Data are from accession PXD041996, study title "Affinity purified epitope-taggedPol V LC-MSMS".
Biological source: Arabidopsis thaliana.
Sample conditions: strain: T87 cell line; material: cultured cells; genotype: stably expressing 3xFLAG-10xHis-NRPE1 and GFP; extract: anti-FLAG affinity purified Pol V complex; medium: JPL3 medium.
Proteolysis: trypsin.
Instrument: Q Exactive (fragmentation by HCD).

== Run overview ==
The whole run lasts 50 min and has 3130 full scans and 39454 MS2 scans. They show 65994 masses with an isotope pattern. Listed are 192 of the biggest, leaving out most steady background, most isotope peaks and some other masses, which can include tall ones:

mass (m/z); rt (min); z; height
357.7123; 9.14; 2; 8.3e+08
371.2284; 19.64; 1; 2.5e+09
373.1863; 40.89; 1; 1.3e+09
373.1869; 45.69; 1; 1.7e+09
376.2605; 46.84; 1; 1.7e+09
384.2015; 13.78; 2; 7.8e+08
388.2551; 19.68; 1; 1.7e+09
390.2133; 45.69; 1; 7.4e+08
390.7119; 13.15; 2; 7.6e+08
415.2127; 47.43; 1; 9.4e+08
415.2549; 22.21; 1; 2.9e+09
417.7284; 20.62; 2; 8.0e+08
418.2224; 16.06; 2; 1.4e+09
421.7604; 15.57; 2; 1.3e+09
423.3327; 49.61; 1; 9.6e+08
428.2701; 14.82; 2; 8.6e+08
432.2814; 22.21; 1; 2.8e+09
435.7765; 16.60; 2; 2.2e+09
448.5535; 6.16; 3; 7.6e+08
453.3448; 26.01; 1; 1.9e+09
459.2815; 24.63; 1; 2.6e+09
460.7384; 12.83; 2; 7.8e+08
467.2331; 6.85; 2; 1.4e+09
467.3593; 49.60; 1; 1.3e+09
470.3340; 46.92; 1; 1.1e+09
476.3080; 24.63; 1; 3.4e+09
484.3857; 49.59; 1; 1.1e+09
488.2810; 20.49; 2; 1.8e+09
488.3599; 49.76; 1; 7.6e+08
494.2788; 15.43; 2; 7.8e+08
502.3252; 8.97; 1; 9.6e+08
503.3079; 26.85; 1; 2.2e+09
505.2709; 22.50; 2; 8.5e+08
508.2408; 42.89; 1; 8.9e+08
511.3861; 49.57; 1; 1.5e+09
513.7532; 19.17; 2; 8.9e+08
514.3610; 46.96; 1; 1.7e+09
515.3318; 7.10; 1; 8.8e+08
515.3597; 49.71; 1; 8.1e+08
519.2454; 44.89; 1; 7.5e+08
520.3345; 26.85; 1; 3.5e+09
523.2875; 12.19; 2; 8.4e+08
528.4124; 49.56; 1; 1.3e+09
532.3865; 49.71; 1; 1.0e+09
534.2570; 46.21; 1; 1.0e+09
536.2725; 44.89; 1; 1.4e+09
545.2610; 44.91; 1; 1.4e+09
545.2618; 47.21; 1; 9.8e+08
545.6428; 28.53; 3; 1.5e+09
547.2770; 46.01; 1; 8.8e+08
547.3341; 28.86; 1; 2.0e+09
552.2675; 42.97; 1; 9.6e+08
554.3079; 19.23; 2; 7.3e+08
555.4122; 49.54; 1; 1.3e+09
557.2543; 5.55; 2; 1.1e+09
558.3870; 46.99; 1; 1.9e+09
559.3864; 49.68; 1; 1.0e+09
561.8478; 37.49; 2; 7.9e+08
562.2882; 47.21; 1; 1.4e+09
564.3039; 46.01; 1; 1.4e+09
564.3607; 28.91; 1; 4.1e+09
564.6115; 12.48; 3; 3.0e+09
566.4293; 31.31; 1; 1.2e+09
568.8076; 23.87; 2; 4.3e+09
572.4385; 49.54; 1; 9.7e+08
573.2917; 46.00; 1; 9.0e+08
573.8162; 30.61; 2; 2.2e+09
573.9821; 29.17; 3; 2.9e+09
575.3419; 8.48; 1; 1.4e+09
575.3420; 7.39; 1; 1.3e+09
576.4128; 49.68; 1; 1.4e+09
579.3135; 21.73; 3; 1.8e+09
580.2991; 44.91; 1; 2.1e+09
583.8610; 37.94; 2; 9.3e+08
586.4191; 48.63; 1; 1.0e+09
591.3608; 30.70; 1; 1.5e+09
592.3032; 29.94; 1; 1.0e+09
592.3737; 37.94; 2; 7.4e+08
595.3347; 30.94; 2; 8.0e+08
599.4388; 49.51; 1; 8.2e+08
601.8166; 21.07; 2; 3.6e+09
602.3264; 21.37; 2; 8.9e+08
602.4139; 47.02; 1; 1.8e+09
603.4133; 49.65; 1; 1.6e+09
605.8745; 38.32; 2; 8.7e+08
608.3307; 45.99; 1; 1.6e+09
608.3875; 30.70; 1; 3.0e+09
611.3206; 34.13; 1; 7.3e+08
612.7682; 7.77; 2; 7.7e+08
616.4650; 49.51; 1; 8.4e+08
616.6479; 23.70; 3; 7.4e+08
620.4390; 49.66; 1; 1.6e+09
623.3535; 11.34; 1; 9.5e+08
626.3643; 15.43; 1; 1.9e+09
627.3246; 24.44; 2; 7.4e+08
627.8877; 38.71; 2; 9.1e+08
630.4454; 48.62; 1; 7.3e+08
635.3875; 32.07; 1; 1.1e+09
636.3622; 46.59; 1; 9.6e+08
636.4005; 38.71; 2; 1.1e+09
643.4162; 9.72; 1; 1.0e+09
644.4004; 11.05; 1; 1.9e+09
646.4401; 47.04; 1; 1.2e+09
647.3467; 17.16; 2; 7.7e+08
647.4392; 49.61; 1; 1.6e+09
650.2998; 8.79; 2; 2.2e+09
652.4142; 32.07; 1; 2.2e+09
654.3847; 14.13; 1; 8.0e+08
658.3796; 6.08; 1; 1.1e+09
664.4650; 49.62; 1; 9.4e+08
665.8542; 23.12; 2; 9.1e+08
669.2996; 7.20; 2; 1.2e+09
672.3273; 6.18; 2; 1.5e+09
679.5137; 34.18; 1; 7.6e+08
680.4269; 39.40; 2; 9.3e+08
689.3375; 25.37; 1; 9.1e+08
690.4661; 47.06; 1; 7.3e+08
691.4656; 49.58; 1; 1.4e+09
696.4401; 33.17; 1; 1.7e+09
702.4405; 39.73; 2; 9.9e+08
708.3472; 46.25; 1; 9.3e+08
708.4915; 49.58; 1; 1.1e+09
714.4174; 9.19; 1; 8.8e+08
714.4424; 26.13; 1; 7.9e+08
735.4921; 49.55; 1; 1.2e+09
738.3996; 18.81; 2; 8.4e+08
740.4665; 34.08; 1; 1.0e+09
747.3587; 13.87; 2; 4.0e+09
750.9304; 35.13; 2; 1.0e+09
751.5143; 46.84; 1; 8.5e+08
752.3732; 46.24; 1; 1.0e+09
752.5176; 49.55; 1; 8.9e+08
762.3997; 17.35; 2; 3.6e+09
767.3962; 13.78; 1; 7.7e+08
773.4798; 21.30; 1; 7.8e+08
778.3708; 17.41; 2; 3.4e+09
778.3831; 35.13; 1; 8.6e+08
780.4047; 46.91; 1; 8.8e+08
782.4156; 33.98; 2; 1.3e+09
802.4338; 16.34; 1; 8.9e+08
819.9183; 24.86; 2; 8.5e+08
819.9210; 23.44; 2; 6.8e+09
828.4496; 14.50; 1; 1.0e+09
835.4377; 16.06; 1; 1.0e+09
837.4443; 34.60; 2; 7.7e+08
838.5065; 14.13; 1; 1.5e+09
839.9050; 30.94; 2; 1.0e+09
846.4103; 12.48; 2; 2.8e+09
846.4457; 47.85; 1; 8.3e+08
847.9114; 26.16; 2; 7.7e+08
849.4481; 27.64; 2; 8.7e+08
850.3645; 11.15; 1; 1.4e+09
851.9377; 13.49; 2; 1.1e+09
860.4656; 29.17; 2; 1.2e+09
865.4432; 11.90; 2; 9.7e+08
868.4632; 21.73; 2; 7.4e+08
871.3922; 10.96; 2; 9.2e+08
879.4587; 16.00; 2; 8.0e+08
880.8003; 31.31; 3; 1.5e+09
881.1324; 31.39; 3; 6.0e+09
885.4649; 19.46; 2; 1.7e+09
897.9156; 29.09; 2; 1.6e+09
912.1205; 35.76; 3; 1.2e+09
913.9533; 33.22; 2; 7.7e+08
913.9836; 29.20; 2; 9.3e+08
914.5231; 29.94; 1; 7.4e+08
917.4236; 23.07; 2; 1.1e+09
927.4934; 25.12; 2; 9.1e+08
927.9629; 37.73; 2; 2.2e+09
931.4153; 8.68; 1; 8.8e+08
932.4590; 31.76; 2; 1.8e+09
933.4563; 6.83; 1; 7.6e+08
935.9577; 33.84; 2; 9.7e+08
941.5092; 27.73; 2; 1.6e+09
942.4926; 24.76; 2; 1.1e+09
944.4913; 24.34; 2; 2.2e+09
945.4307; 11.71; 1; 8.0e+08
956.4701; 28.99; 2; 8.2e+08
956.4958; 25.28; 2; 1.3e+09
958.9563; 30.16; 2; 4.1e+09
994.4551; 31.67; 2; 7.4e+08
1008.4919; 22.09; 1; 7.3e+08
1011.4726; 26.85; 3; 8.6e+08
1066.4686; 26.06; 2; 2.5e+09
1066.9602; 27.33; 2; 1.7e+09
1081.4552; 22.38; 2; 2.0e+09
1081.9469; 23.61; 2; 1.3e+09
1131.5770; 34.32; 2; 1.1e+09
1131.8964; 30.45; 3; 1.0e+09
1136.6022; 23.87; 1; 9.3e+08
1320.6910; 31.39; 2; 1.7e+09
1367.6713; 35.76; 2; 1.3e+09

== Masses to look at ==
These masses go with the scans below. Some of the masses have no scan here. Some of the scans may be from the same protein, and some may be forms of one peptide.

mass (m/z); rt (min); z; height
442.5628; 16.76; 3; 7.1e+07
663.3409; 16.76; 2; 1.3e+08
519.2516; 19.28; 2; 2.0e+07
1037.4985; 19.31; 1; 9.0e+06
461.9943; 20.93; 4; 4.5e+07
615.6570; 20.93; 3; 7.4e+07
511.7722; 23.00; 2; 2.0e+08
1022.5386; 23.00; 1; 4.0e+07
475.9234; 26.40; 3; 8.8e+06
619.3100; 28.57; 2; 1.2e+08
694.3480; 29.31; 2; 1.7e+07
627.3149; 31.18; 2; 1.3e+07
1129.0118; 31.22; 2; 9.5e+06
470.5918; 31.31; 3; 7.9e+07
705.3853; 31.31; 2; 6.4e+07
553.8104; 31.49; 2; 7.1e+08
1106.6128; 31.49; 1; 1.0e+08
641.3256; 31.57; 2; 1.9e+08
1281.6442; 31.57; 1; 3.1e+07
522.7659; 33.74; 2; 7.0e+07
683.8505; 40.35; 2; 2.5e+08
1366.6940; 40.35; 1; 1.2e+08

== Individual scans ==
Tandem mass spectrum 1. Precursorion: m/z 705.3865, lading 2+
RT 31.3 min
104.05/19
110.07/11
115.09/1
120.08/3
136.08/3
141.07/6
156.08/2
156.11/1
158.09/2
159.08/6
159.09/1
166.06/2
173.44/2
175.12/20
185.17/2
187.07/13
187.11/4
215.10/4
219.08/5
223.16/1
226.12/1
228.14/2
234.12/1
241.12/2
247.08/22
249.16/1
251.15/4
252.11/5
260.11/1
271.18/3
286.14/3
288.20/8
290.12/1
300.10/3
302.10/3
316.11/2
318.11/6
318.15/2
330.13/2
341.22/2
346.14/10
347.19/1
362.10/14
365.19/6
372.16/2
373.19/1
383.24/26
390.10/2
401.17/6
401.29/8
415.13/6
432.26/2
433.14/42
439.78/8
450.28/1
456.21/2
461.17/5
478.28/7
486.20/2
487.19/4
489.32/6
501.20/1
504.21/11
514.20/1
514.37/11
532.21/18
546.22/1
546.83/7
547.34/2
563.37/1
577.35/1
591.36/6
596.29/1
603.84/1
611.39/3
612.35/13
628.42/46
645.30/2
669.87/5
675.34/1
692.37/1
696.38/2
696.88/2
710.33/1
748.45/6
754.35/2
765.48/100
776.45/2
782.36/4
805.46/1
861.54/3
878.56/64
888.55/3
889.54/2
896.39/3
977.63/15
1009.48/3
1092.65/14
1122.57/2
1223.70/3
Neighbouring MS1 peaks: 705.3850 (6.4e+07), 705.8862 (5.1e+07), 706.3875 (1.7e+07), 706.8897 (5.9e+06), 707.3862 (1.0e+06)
ID: ADMDVIHNLIIR
Confidence: confident, 99%
Alternative assignments: none found
From: DNA-directed RNA polymerase V subunit 1 (NRPE1, Q5D869)
Labelled peaks: y1 = 175.12, y2 = 288.20, y3 = 401.29, y4 = 514.37, y5 = 628.42, y6 = 765.48, y6²⁺ = 383.24, y7 = 878.56, y7²⁺ = 439.78, y8 = 977.63, y8²⁺ = 489.32, y9 = 1092.65, y9²⁺ = 546.83, y10 = 1223.70, y10²⁺ = 612.35, y11²⁺ = 669.87, b2 = 187.07, b3 = 318.11, b4 = 433.14, b5 = 532.21, b6 = 645.30, b7 = 782.36, b8 = 896.39, b9 = 1009.48, b10 = 1122.57, y1-NH3 = 158.09, y2-NH3 = 271.18, y5-NH3 = 611.39, y6-NH3 = 748.45, y7-NH3 = 861.54, y10-NH3²⁺ = 603.84, b3-H2O = 300.10, b4-H2O = 415.13, b5-H2O = 514.20, a2 = 159.08, a3 = 290.12, a5 = 504.21, prec-H2O²⁺ = 696.38, prec-NH3²⁺ = 696.88, int DV-CO = 187.11, int DV = 215.10, int DM-CO = 219.08, int IH-CO = 223.16, int NL = 228.14, int DM = 247.08, int IH = 251.15, int HN = 252.11, int NLI = 341.22, int MDV = 346.14, int DMD = 362.10, int IHN = 365.19, int DMDV = 461.17, int IHNL = 478.28, imm M = 104.05, imm H = 110.07

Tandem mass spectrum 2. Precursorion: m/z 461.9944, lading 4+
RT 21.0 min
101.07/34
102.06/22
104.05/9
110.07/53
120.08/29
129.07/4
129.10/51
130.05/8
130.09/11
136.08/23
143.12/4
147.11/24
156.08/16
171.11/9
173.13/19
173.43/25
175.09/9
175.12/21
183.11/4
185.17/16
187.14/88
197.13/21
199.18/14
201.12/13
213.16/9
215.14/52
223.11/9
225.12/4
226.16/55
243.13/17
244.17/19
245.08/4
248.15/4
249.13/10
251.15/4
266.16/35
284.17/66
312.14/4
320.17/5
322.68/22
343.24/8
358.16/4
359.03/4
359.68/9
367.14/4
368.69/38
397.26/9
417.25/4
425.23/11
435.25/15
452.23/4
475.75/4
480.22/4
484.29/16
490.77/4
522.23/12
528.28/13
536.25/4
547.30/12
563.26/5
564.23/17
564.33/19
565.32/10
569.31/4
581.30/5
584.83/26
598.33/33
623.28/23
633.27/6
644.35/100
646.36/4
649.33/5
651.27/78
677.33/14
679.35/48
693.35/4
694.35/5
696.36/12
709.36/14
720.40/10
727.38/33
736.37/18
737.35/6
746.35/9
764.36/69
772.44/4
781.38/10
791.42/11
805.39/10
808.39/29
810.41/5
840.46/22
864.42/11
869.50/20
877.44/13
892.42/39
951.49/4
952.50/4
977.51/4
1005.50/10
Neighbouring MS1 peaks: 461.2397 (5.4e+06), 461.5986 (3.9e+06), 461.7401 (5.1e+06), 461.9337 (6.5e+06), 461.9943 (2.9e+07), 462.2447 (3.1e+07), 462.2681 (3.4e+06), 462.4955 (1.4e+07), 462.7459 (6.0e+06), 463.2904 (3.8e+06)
ID: LSYRDELQLENSIHK
Confidence: confident, 99%
Alternative assignments: none found
From: DNA-directed RNA polymerase V subunit 1 (NRPE1, Q5D869)
Labelled peaks: y1 = 147.11, y2 = 284.17, y3 = 397.26, y4 = 484.29, y5 = 598.33, y6 = 727.38, y7 = 840.46, b2 = 201.12, b6 = 764.36, b7 = 877.44, b8 = 1005.50, y1-H2O = 129.10, y1-NH3 = 130.09, y2-H2O = 266.16, y5-NH3 = 581.30, y6-H2O = 709.36, y8-NH3 = 951.49, y8-H2O²⁺ = 475.75, b2-H2O = 183.11, b6-H2O = 746.35, a2 = 173.13, a6 = 736.37, a8 = 977.51, int DEL = 358.16, int NSIH = 452.23, int SYRD = 522.23, imm Q = 101.07, imm E = 102.06, imm H = 110.07, imm Y = 136.08, y8-NH3 13C = 952.50

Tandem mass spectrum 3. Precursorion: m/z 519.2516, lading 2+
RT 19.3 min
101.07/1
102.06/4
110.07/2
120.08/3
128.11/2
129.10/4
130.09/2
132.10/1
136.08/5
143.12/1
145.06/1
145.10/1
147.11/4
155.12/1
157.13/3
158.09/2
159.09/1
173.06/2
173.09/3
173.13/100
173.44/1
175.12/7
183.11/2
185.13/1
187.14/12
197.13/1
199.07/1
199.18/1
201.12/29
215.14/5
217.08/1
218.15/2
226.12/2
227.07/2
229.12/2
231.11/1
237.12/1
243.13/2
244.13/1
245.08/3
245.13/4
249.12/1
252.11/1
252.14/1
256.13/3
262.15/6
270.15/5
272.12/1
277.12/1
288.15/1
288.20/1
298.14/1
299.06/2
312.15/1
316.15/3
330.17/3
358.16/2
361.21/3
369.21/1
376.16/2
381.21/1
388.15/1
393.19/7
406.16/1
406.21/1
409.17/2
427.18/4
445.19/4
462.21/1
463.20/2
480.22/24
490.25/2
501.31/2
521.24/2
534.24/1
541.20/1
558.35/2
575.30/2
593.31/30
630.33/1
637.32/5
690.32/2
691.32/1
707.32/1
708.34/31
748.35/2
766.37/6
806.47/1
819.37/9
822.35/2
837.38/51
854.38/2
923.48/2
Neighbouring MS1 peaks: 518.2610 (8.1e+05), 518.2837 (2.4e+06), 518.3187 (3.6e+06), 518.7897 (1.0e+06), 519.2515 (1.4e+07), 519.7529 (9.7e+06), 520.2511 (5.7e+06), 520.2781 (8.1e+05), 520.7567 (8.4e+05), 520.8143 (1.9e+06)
ID: SLEDLSMSR
Confidence: confident, 99%
Alternative assignments: none found
From: DNA-directed RNA polymerase V subunit 1 (NRPE1, Q5D869)
Labelled peaks: y1 = 175.12, y3 = 393.19, y4 = 480.22, y5 = 593.31, y6 = 708.34, y7 = 837.38, b2 = 201.12, b3 = 330.17, b4 = 445.19, y1-NH3 = 158.09, y2-NH3 = 245.13, y3-NH3 = 376.16, y4-H2O = 462.21, y4-NH3 = 463.20, y5-H2O = 575.30, y5-H2O²⁺ = 288.15, y6-H2O = 690.32, y6-NH3 = 691.32, y7-H2O = 819.37, b2-H2O = 183.11, b3-H2O = 312.15, b4-H2O = 427.18, a2 = 173.13, int LE-CO = 215.14, int ED-CO = 217.08, int ED-H2O = 227.07, int DL = 229.12, int LE = 243.13, int ED = 245.08, int DLS-H2O = 298.14, int DLS = 316.15, int LED = 358.16, imm E = 102.06

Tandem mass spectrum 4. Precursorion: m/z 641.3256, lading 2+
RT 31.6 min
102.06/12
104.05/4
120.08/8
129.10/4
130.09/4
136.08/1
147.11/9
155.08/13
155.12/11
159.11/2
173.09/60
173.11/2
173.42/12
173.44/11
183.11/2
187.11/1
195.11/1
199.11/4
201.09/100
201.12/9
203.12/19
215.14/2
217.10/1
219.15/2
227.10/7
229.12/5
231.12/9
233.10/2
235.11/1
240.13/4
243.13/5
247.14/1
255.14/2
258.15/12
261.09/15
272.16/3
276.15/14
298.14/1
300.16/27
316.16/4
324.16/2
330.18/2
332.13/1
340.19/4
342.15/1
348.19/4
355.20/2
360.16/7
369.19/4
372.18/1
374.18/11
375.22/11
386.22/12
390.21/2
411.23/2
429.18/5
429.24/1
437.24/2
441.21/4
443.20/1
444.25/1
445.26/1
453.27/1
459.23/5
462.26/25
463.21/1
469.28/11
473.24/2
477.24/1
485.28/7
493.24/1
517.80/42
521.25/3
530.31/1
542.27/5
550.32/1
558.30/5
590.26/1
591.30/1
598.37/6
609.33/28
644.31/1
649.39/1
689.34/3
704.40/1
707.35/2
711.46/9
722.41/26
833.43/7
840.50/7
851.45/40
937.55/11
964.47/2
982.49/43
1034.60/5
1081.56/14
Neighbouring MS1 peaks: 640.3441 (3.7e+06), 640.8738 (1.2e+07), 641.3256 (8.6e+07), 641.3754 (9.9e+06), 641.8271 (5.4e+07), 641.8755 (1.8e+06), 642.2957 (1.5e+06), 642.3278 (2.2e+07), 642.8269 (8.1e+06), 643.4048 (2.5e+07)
ID: AEVMELFSVEK
Confidence: confident, 99%
Alternative assignments: none found
From: DNA-directed RNA polymerase V subunit 1 (NRPE1, Q5D869)
Labelled peaks: y1 = 147.11, y2 = 276.15, y3 = 375.22, y4 = 462.26, y5 = 609.33, y6 = 722.41, y7 = 851.45, y8 = 982.49, y9 = 1081.56, b2 = 201.09, b3 = 300.16, y1-H2O = 129.10, y1-NH3 = 130.09, y2-H2O = 258.15, y4-H2O = 444.25, y6-H2O = 704.40, y7-H2O = 833.43, y8-H2O = 964.47, a2 = 173.09, a3 = 272.16, int SV-CO = 159.11, int SV = 187.11, int EV-CO = 201.12, int VM-CO = 203.12, int EL-CO = 215.14, int FS-H2O = 217.10, int EV = 229.12, int VM = 231.12, int ME-CO = 233.10, int FS = 235.11, int EL = 243.13, int ME = 261.09, int LFS-H2O = 330.18, int EVM-H2O = 342.15, int LFS = 348.19, int EVM = 360.16, int MEL = 374.18, int ELF = 390.21, int VMEL = 473.24, int ELFS = 477.24, int MELF = 521.25, imm E = 102.06, imm M = 104.05, imm F = 120.08

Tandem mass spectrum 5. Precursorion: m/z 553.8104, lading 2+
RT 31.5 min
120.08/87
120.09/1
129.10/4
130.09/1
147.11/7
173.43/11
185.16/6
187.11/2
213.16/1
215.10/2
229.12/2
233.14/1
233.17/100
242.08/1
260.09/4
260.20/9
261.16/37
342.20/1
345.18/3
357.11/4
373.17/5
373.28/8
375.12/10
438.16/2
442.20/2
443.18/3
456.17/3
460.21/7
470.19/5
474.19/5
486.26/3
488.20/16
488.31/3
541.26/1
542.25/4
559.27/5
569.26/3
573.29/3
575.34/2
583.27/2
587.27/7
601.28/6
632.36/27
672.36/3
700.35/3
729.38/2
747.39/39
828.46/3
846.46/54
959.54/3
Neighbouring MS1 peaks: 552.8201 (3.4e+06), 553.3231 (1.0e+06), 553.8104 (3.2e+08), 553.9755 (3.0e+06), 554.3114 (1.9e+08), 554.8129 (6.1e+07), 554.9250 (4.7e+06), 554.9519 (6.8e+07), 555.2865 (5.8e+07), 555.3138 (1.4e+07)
ID: FLVDGSDLLK
Confidence: confident, 99%
Alternative assignments: none found
From: DNA-directed RNA polymerase V subunit 1 (NRPE1, Q5D869)
Labelled peaks: y1 = 147.11, y2 = 260.20, y3 = 373.28, y4 = 488.31, y5 = 575.34, y6 = 632.36, y7 = 747.39, y8 = 846.46, y9 = 959.54, b2 = 261.16, y1-H2O = 129.10, y1-NH3 = 130.09, y7-H2O = 729.38, a2 = 233.17, int LV-CO = 185.16, int VD-CO = 187.11, int LV = 213.16, int VD = 215.10, int DGS-H2O = 242.08, int DGS = 260.09, int DLL = 342.20, int GSDL = 373.17, int DGSD = 375.12, imm F = 120.08

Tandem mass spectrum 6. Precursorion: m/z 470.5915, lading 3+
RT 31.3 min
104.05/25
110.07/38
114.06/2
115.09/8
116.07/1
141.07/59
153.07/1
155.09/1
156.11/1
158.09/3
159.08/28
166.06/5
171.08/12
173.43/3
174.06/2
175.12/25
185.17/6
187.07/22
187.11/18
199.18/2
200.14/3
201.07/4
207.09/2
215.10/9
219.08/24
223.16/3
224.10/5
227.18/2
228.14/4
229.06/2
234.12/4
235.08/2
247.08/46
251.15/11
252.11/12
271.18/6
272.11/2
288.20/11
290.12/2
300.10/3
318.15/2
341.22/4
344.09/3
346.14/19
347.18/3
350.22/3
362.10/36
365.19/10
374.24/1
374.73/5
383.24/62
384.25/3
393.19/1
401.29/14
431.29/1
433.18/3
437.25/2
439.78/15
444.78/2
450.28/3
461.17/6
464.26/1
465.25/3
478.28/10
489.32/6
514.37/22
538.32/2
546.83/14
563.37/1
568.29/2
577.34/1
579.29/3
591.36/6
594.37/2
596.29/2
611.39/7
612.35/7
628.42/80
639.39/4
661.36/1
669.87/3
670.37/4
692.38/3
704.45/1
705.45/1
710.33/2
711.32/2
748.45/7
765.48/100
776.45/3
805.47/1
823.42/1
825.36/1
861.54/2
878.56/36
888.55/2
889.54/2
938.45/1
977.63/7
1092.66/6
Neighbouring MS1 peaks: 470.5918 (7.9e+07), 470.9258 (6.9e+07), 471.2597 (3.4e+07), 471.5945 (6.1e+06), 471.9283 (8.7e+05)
Same neutral mass as scan 1, in a different charge state and at about the same time. Shared peaks include that scan's y7, y7²⁺, y8, y8²⁺, y9, y9²⁺, y10²⁺ and y11²⁺.
ID: ADMDVIHNLIIR
Confidence: confident, 99%
Alternative assignments: none found
From: DNA-directed RNA polymerase V subunit 1 (NRPE1, Q5D869)
Labelled peaks: y1 = 175.12, y2 = 288.20, y3 = 401.29, y4 = 514.37, y5 = 628.42, y6 = 765.48, y6²⁺ = 383.24, y7 = 878.56, y7²⁺ = 439.78, y8 = 977.63, y8²⁺ = 489.32, y9 = 1092.66, y9²⁺ = 546.83, y10²⁺ = 612.35, y11²⁺ = 669.87, b2 = 187.07, y1-NH3 = 158.09, y2-NH3 = 271.18, y5-NH3 = 611.39, y6-NH3 = 748.45, y6-NH3²⁺ = 374.73, y7-NH3 = 861.54, y9-NH3²⁺ = 538.32, b3-H2O = 300.10, a2 = 159.08, a3 = 290.12, int DV-CO = 187.11, int LI-CO = 199.18, int NL-CO = 200.14, int DV = 215.10, int DM-CO = 219.08, int IH-CO = 223.16, int LI = 227.18, int NL = 228.14, int DM = 247.08, int IH = 251.15, int HN = 252.11, int NLI = 341.22, int MDV = 346.14, int VIH = 350.22, int DMD = 362.10, int IHN = 365.19, int DMDV = 461.17, int VIHN = 464.26, int DVIH = 465.25, int IHNL = 478.28, imm M = 104.05, imm H = 110.07, y11²⁺ 13C = 670.37

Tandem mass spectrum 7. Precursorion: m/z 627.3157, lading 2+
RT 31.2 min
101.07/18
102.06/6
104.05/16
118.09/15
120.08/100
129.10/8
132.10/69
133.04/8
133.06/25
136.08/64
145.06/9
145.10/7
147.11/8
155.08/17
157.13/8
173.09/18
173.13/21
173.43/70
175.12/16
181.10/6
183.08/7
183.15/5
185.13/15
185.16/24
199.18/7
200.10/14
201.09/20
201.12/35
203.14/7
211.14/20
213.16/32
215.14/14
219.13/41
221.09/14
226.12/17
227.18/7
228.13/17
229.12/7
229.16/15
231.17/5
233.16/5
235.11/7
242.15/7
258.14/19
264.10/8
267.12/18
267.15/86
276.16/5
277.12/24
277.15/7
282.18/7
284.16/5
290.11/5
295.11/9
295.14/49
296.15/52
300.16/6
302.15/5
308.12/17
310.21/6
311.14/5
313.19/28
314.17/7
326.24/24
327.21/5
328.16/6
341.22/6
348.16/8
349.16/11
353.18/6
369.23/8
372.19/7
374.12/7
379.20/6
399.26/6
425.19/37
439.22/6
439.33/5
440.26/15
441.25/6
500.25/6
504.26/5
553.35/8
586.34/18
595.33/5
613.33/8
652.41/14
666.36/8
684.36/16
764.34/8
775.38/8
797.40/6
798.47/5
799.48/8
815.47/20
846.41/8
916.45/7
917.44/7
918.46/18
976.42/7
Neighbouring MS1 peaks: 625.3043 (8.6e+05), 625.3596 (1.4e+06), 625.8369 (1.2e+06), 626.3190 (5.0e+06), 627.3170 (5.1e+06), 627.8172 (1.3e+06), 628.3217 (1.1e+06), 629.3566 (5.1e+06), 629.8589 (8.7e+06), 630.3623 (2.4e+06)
ID: ATAQQLAMYGSL
Confidence: confident, 99%
Alternative assignments: none found
From: DNA-directed RNA polymerase V subunit 1 (NRPE1, Q5D869)
Labelled peaks: y1 = 132.10, y2 = 219.13, y3 = 276.16, y4 = 439.22, b2 = 173.09, b4 = 372.19, b5 = 500.25, b6 = 613.33, y2-H2O = 201.12, y3-H2O = 258.14, b2-H2O = 155.08, b3-H2O = 226.12, b6-H2O = 595.33, b7-H2O = 666.36, b8-H2O = 797.40, a2 = 145.10, int YGS = 308.12, int QLA = 313.19, int AQQ = 328.16, int AQQL = 441.25, imm Q = 101.07, imm M = 104.05, imm Y = 136.08

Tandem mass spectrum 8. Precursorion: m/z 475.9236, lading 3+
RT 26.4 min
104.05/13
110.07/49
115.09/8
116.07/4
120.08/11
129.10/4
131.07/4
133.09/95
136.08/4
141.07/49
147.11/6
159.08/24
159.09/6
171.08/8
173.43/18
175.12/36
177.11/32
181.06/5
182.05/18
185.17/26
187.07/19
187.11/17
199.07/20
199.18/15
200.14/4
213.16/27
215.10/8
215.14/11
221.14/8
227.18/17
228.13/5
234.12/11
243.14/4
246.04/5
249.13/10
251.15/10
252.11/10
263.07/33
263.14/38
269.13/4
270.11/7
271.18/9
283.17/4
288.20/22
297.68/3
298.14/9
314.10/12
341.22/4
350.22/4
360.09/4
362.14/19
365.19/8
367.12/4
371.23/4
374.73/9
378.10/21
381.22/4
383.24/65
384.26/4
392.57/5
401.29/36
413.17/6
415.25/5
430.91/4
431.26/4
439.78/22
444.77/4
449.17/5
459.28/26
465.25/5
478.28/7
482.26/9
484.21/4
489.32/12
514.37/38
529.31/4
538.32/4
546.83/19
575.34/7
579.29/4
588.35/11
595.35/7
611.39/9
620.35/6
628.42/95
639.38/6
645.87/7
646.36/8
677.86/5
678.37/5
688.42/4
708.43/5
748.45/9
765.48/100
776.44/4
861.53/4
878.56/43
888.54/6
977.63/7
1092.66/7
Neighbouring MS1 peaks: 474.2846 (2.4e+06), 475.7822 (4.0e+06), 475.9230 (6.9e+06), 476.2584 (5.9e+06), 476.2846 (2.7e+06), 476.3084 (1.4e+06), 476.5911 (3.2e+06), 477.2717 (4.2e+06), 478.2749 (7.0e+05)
Against scan 1, this peptide measures about 15.99 Da heavier. Recurring here: scan 1's y6, y6²⁺, y7, y7²⁺, y8, y8²⁺, y9 and y9²⁺. Moved by the same mass, divided by the ion's charge: that scan's y10²⁺ to 620.35, y11²⁺ to 677.86.
ID: ADM[+15.9949]DVIHNLIIR
Confidence: confident, 99%
Alternative assignments: none found
From: DNA-directed RNA polymerase V subunit 1 (NRPE1, Q5D869)
Labelled peaks: y1 = 175.12, y2 = 288.20, y3 = 401.29, y4 = 514.37, y5 = 628.42, y6 = 765.48, y6²⁺ = 383.24, y7 = 878.56, y7²⁺ = 439.78, y8 = 977.63, y8²⁺ = 489.32, y9 = 1092.66, y9²⁺ = 546.83, y10²⁺ = 620.35, y11²⁺ = 677.86, b2 = 187.07, y2-NH3 = 271.18, y5-NH3 = 611.39, y6-NH3 = 748.45, y6-NH3²⁺ = 374.73, y7-NH3 = 861.53, y9-NH3²⁺ = 538.32, y10-CH4SO²⁺ = 588.35, b3-CH4SO = 270.11, b5-CH4SO = 484.21, a2 = 159.08, int VI-CO = 185.17, int DV-CO = 187.11, int LI-CO = 199.18, int NL-CO = 200.14, int VI = 213.16, int DV = 215.10, int LI = 227.18, int NL = 228.13, int IH = 251.15, int HN = 252.11, int DM[+15.9949] = 263.07, int NLI = 341.22, int VIH = 350.22, int M[+15.9949]DV = 362.14, int IHN = 365.19, int DM[+15.9949]D = 378.10, int DVIH = 465.25, int IHNL = 478.28, imm M = 104.05, imm H = 110.07, y11²⁺ 13C = 678.37

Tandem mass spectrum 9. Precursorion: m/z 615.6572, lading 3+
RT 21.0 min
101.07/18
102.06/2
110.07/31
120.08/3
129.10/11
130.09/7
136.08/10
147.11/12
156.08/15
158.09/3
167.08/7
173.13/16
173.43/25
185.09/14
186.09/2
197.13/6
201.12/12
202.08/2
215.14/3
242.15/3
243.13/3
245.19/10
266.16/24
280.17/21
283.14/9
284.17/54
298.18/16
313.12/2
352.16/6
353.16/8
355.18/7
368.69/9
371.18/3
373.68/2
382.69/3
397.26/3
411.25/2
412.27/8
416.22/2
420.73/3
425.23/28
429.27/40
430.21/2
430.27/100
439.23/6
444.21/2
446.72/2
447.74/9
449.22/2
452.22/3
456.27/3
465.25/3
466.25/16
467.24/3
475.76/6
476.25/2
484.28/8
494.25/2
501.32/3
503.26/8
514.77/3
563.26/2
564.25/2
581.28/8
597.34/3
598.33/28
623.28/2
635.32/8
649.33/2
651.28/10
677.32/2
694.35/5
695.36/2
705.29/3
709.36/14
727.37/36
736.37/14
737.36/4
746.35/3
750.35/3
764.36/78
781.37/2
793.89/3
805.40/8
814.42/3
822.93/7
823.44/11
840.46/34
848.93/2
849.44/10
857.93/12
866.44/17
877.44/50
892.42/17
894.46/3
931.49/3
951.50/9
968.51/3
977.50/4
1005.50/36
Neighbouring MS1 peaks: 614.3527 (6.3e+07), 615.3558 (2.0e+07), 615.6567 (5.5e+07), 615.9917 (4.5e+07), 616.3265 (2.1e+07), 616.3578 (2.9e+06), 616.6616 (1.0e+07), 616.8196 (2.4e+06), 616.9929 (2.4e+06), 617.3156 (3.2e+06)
Same neutral mass as scan 2, in a different charge state and at about the same time. Recurring here: that scan's b7, b8, y1, y2, y3, y5, y6 and y7.
ID: LSYRDELQLENSIHK
Confidence: confident, 99%
Alternative assignments: none found
From: DNA-directed RNA polymerase V subunit 1 (NRPE1, Q5D869)
Labelled peaks: y1 = 147.11, y2 = 284.17, y3 = 397.26, y5 = 598.33, y6 = 727.37, y7 = 840.46, y7²⁺ = 420.73, y8 = 968.51, y13²⁺ = 822.93, y14²⁺ = 866.44, b2 = 201.12, b5 = 635.32, b6 = 764.36, b6²⁺ = 382.69, b7 = 877.44, b7²⁺ = 439.23, b8 = 1005.50, b8²⁺ = 503.26, y1-H2O = 129.10, y1-NH3 = 130.09, y2-H2O = 266.16, y6-H2O = 709.36, y6-H2O²⁺ = 355.18, y7-NH3 = 823.44, y8-NH3 = 951.50, y8-H2O²⁺ = 475.76, y8-NH3²⁺ = 476.25, y14-NH3²⁺ = 857.93, b6-H2O = 746.35, b6-H2O²⁺ = 373.68, b8-H2O²⁺ = 494.25, a2 = 173.13, a8 = 977.50, int NS = 202.08, int EL-CO = 215.14, int LQ = 242.15, int EL = 243.13, int LENS = 444.21, int NSIH = 452.22, int ELQL = 484.28, imm Q = 101.07, imm E = 102.06, imm H = 110.07, imm Y = 136.08

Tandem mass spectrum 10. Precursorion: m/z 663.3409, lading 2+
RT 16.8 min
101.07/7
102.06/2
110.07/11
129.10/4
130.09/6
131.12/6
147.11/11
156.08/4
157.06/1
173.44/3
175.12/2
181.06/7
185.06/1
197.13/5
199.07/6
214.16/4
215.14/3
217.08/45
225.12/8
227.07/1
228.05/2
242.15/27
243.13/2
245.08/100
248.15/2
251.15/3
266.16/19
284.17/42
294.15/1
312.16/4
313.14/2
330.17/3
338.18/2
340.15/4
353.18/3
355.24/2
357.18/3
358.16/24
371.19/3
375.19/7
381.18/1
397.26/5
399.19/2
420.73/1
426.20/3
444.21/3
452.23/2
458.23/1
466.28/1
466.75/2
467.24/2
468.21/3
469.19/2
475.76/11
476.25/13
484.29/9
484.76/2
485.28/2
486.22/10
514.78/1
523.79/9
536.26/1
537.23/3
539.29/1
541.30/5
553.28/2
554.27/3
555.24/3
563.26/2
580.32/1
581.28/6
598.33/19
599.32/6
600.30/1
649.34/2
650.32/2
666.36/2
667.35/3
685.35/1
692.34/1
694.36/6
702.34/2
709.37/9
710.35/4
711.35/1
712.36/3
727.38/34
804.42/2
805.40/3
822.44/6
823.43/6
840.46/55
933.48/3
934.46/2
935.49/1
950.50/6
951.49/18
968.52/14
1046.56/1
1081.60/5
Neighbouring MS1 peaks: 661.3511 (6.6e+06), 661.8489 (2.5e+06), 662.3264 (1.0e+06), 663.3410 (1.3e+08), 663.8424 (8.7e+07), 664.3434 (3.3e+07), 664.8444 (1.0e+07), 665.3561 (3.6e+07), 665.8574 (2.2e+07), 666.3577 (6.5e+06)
Compared with scan 2, this peptide measures about 519.28 Da lighter. Recurring here: scan 2's y1, y2, y3, y4, y5, y6 and y7. Moved by the same mass: that scan's b6 to 245.08 (b2 here), b7 to 358.16 (b3 here), b8 to 486.22 (b4 here).
ID: DELQLENSIHK
Confidence: confident, 99%
Alternative assignments: none found
From: DNA-directed RNA polymerase V subunit 1 (NRPE1, Q5D869)
Labelled peaks: y1 = 147.11, y2 = 284.17, y3 = 397.26, y4 = 484.29, y5 = 598.33, y6 = 727.38, y7 = 840.46, y7²⁺ = 420.73, y8 = 968.52, y8²⁺ = 484.76, y9 = 1081.60, y9²⁺ = 541.30, b2 = 245.08, b3 = 358.16, b4 = 486.22, y1-H2O = 129.10, y1-NH3 = 130.09, y2-H2O = 266.16, y4-H2O = 466.28, y5-H2O = 580.32, y6-H2O = 709.37, y6-NH3 = 710.35, y7-NH3 = 823.43, y8-H2O = 950.50, y8-NH3 = 951.49, y8-H2O²⁺ = 475.76, y8-NH3²⁺ = 476.25, b2-H2O = 227.07, b3-H2O = 340.15, b4-H2O = 468.21, b4-NH3 = 469.19, b10-H2O²⁺ = 581.28, a2 = 217.08, a3 = 330.17, int LQ-CO = 214.16, int LQ = 242.15, int IH = 251.15, int SIH = 338.18, int ELQ-H2O = 353.18, int LQL = 355.24, int LEN = 357.18, int ELQ = 371.19, int LENS = 444.21, int NSIH = 452.23, imm Q = 101.07, imm E = 102.06, imm H = 110.07

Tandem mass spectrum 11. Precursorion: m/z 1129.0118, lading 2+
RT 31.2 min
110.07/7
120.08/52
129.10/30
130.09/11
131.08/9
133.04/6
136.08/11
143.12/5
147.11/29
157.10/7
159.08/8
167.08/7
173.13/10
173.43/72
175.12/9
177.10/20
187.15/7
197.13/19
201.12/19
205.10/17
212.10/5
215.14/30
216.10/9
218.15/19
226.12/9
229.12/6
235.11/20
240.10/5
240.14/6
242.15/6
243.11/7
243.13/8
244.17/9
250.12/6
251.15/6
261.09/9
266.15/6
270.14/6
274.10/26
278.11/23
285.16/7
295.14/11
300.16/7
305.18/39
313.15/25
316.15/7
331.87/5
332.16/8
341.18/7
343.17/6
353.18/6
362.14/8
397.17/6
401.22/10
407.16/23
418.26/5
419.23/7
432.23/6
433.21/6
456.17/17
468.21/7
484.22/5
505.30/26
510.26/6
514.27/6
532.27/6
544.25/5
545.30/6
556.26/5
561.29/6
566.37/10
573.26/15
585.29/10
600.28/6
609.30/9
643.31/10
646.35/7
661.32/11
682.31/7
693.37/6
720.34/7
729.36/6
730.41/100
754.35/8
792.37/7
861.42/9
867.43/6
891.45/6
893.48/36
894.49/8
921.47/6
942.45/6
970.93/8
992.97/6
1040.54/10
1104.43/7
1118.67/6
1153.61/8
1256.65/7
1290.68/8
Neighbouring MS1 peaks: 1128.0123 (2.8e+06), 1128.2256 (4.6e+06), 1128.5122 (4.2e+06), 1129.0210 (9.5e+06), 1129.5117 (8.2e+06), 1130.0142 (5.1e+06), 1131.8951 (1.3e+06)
ID: SADFDGDC[+57.0215]VHLFYPQSLSAK
Confidence: fairly confident, 90%
Alternative assignments: none found
From: DNA-directed RNA polymerase V subunit 1 (NRPE1, Q5D869)
Labelled peaks: y1 = 147.11, y2 = 218.15, y3 = 305.18, y4 = 418.26, y5 = 505.30, y7 = 730.41, y8 = 893.48, y9 = 1040.54, y10 = 1153.61, y11 = 1290.68, y15²⁺ = 861.42, b2 = 159.08, b3 = 274.10, b10 = 1104.43, y1-H2O = 129.10, y1-NH3 = 130.09, y2-NH3 = 201.12, a2 = 131.08, int PQS-H2O = 295.14, int PQS = 313.15, int C[+57.0215]VH = 397.17, imm H = 110.07, imm F = 120.08, imm C(cam) = 133.04, imm Y = 136.08

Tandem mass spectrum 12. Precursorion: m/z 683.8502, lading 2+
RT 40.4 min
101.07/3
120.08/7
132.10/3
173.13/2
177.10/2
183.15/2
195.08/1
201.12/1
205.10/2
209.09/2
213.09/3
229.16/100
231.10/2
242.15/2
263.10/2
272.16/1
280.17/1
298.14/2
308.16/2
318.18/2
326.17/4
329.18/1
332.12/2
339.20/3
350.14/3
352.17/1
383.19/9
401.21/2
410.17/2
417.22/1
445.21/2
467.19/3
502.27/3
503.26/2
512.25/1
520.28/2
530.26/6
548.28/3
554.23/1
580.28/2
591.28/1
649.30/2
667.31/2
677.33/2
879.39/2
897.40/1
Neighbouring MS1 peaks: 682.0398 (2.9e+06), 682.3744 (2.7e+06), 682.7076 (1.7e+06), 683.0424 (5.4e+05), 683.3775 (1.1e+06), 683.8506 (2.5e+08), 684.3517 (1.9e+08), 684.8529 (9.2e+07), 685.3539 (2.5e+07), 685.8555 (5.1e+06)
ID: ETLGFFDSLQPL
Confidence: confident, 99%
Alternative assignments: none found
From: DNA-directed RNA polymerase V subunit 1 (NRPE1, Q5D869)
Labelled peaks: y1 = 132.10, y2 = 229.16, b2 = 231.10, b4 = 401.21, b5 = 548.28, b8 = 897.40, y3-H2O = 339.20, b2-H2O = 213.09, b3-H2O = 326.17, b4-H2O = 383.19, b5-H2O = 530.26, b6-H2O = 677.33, b8-H2O = 879.39, a5 = 520.28, int SL-CO = 173.13, int GF-CO = 177.10, int SL = 201.12, int GF = 205.10, int LQ = 242.15, int FD = 263.10, int TLG = 272.16, int LGF = 318.18, int SLQ = 329.18, int FDS-H2O = 332.12, int FDS = 350.14, int GFF = 352.17, int GFFD = 467.19, imm Q = 101.07, imm F = 120.08

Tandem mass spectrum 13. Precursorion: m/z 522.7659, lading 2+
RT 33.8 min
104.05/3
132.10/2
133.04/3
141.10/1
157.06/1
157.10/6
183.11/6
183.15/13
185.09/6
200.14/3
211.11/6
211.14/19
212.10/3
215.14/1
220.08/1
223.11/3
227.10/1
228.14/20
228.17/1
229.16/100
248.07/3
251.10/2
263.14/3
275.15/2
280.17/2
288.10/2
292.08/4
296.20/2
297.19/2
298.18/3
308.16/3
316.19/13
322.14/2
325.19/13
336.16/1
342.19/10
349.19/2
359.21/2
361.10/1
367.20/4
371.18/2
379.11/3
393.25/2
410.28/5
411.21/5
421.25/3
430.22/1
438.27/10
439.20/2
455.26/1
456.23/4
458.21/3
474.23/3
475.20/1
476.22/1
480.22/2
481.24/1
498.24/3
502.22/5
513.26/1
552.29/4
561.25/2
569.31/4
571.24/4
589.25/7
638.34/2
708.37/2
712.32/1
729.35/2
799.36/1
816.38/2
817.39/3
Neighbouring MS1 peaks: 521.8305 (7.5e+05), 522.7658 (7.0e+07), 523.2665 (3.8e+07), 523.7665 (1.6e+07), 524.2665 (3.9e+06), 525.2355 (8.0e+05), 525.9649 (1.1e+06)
ID: INPLMC[+57.0215]SPL
Confidence: confident, 99%
Alternative assignments: none found
From: DNA-directed RNA polymerase V subunit 1 (NRPE1, Q5D869)
Labelled peaks: y1 = 132.10, y2 = 229.16, y3 = 316.19, y4 = 476.22, y7 = 817.39, b2 = 228.14, b3 = 325.19, b4 = 438.27, b5 = 569.31, b6 = 729.35, b7 = 816.38, y2-H2O = 211.14, y3-H2O = 298.18, y4-H2O = 458.21, y5-H2O = 589.25, b2-NH3 = 211.11, b3-NH3 = 308.16, b4-NH3 = 421.25, b5-NH3 = 552.29, b6-NH3 = 712.32, a2 = 200.14, a3 = 297.19, a4 = 410.28, int SP-CO = 157.10, int SP = 185.09, int NP = 212.10, int C[+57.0215]S-CO = 220.08, int C[+57.0215]S = 248.07, int MC[+57.0215] = 292.08, int PLM = 342.19, int MC[+57.0215]S-H2O = 361.10, int MC[+57.0215]S = 379.11, int NPLM = 456.23, int PLMC[+57.0215] = 502.22, imm M = 104.05, imm C(cam) = 133.04

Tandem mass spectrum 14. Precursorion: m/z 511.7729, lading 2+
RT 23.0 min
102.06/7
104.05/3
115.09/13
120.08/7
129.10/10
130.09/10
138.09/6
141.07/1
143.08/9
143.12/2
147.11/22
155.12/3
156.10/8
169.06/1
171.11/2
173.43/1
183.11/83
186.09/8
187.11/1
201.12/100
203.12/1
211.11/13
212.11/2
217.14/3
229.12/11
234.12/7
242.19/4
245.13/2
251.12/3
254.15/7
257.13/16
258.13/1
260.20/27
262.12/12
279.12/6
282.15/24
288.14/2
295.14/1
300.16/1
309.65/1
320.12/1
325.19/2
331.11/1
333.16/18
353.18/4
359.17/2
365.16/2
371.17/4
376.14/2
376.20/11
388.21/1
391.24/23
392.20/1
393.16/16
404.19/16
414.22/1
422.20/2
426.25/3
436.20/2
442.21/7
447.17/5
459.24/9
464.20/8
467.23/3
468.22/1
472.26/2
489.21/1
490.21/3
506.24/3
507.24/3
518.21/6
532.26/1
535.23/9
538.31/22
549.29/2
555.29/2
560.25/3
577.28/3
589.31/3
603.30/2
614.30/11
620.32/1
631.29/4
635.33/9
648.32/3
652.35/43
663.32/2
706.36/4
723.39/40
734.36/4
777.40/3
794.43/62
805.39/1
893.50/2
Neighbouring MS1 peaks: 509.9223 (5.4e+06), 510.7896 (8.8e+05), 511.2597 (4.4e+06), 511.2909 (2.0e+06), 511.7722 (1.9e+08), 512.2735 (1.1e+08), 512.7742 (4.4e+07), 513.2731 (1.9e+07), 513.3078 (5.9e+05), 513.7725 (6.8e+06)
ID: EVAANFMLK
Confidence: confident, 99%
Alternative assignments: none found
From: DNA-directed RNA polymerase V subunit 1 (NRPE1, Q5D869)
Labelled peaks: y1 = 147.11, y2 = 260.20, y3 = 391.24, y4 = 538.31, y5 = 652.35, y6 = 723.39, y7 = 794.43, y8 = 893.50, b2 = 229.12, y1-H2O = 129.10, y1-NH3 = 130.09, y2-H2O = 242.19, y5-NH3 = 635.33, y6-NH3 = 706.36, y7-NH3 = 777.40, b2-H2O = 211.11, b3-H2O = 282.15, b4-H2O = 353.18, b5-H2O = 467.23, b6-H2O = 614.30, a1 = 102.06, a2 = 201.12, int AA-CO = 115.09, int AA = 143.08, int VA-CO = 143.12, int VA = 171.11, int AN = 186.09, int ML-CO = 217.14, int NF-CO = 234.12, int ML = 245.13, int FM-CO = 251.12, int AAN = 257.13, int NF = 262.12, int FM = 279.12, int ANF = 333.16, int FML = 392.20, int NFM = 393.16, int AANF = 404.19, int ANFM = 464.20, int NFML = 506.24, imm M = 104.05, imm F = 120.08

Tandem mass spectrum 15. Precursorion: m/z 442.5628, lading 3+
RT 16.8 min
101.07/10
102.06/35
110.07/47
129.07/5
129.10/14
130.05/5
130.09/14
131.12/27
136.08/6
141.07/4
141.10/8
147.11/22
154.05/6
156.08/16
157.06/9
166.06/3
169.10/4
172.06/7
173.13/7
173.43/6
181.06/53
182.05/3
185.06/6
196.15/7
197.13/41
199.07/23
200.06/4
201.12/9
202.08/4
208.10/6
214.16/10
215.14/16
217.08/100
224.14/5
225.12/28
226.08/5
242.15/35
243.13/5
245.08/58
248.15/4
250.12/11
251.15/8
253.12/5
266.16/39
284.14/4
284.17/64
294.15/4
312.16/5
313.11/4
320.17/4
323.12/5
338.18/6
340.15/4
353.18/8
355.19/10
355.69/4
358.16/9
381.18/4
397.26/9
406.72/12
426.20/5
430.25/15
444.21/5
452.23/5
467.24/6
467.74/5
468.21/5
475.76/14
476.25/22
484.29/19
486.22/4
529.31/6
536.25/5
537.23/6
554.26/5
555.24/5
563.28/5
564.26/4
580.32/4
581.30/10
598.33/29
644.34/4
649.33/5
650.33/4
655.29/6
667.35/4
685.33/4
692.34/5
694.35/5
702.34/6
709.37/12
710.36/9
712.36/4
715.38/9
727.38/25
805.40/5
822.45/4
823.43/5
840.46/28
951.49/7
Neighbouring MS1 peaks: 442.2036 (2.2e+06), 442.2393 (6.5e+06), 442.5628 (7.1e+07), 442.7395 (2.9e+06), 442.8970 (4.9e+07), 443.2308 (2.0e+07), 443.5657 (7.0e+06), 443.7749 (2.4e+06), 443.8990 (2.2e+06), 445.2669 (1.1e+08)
The same neutral mass as scan 10, at another charge and at about the same time. Shared peaks include scan 10's b4, y1, y2, y3, y4, y5, y6 and y7.
ID: DELQLENSIHK
Confidence: confident, 99%
Alternative assignments: none found
From: DNA-directed RNA polymerase V subunit 1 (NRPE1, Q5D869)
Labelled peaks: y1 = 147.11, y2 = 284.17, y3 = 397.26, y4 = 484.29, y5 = 598.33, y6 = 727.38, y7 = 840.46, b2 = 245.08, b3 = 358.16, b4 = 486.22, y1-H2O = 129.10, y1-NH3 = 130.09, y2-H2O = 266.16, y5-H2O = 580.32, y6-H2O = 709.37, y6-H2O²⁺ = 355.19, y7-H2O = 822.45, y7-NH3 = 823.43, y8-NH3 = 951.49, y8-H2O²⁺ = 475.76, y8-NH3²⁺ = 476.25, b3-H2O = 340.15, b4-H2O = 468.21, b5-H2O = 581.30, a2 = 217.08, int SI-CO = 173.13, int SI = 201.12, int NS = 202.08, int LQ-CO = 214.16, int LQ = 242.15, int IH = 251.15, int SIH = 338.18, int LENS = 444.21, int NSIH = 452.23, imm Q = 101.07, imm E = 102.06, imm H = 110.07

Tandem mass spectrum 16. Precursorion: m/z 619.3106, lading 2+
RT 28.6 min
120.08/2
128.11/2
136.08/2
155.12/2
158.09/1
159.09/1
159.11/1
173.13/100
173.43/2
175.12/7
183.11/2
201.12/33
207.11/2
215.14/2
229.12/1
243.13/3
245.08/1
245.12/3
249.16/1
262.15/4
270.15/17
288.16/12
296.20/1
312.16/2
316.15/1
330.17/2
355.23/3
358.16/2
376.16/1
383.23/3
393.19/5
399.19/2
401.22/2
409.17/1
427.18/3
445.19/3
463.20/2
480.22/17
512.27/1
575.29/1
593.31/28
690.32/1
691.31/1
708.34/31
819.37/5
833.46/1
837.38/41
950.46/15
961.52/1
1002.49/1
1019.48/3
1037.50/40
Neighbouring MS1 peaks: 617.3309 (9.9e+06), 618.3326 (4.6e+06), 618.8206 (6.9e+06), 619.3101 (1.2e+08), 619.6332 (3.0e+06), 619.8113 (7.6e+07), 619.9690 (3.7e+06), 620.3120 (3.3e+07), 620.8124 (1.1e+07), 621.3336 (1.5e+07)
Against scan 3, this peptide measures about 200.12 Da heavier. The peaks in common include that scan's b2, y1, y3, y4, y5, y6 and y7.
ID: SLSLEDLSMSR
Confidence: confident, 99%
Alternative assignments: none found
From: DNA-directed RNA polymerase V subunit 1 (NRPE1, Q5D869)
Labelled peaks: y1 = 175.12, y2 = 262.15, y3 = 393.19, y4 = 480.22, y5 = 593.31, y6 = 708.34, y7 = 837.38, y8 = 950.46, y9 = 1037.50, b2 = 201.12, b3 = 288.16, y1-NH3 = 158.09, y2-NH3 = 245.12, y3-NH3 = 376.16, y4-NH3 = 463.20, y5-H2O = 575.29, y6-H2O = 690.32, y6-NH3 = 691.31, y7-H2O = 819.37, y9-H2O = 1019.48, b2-H2O = 183.11, b3-H2O = 270.15, b4-H2O = 383.23, b5-H2O = 512.27, a2 = 173.13, int LE-CO = 215.14, int DL = 229.12, int LE = 243.13, int ED = 245.08, int SLE-H2O = 312.16, int DLS = 316.15, int SLE = 330.17, int LED = 358.16, int SLED = 445.19

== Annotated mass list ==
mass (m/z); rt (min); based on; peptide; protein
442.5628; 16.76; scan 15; DELQLENSIHK; NRPE1
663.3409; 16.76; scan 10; DELQLENSIHK; NRPE1
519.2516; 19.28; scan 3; SLEDLSMSR; NRPE1
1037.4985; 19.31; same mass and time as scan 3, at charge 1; SLEDLSMSR; NRPE1
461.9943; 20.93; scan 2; LSYRDELQLENSIHK; NRPE1
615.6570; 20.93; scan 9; LSYRDELQLENSIHK; NRPE1
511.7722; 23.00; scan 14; EVAANFMLK; NRPE1
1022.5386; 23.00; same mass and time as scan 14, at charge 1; EVAANFMLK; NRPE1
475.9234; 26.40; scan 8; ADM[+15.9949]DVIHNLIIR; NRPE1
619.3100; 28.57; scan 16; SLSLEDLSMSR; NRPE1
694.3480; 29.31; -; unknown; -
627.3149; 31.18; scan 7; ATAQQLAMYGSL; NRPE1
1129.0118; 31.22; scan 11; SADFDGDC[+57.0215]VHLFYPQSLSAK; NRPE1
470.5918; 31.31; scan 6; ADMDVIHNLIIR; NRPE1
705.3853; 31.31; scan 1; ADMDVIHNLIIR; NRPE1
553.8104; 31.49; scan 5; FLVDGSDLLK; NRPE1
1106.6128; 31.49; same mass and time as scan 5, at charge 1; FLVDGSDLLK; NRPE1
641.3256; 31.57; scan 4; AEVMELFSVEK; NRPE1
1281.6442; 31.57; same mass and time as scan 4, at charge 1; AEVMELFSVEK; NRPE1
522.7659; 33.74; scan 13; INPLMC[+57.0215]SPL; NRPE1
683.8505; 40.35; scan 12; ETLGFFDSLQPL; NRPE1
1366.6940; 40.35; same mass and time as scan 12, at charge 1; ETLGFFDSLQPL; NRPE1

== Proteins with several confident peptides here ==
- Scans 1, 2, 3, 4, 5, 6, 7, 8, 9, 10, 11, 12, 13, 14, 15 and 16: 12 peptides of DNA-directed RNA polymerase V subunit 1 (NRPE1, Q5D869). These scans cover residues 438-477, 511-522, 560-569, 596-607, 618-640, 651-665 and 668-676 of its 1976 residues.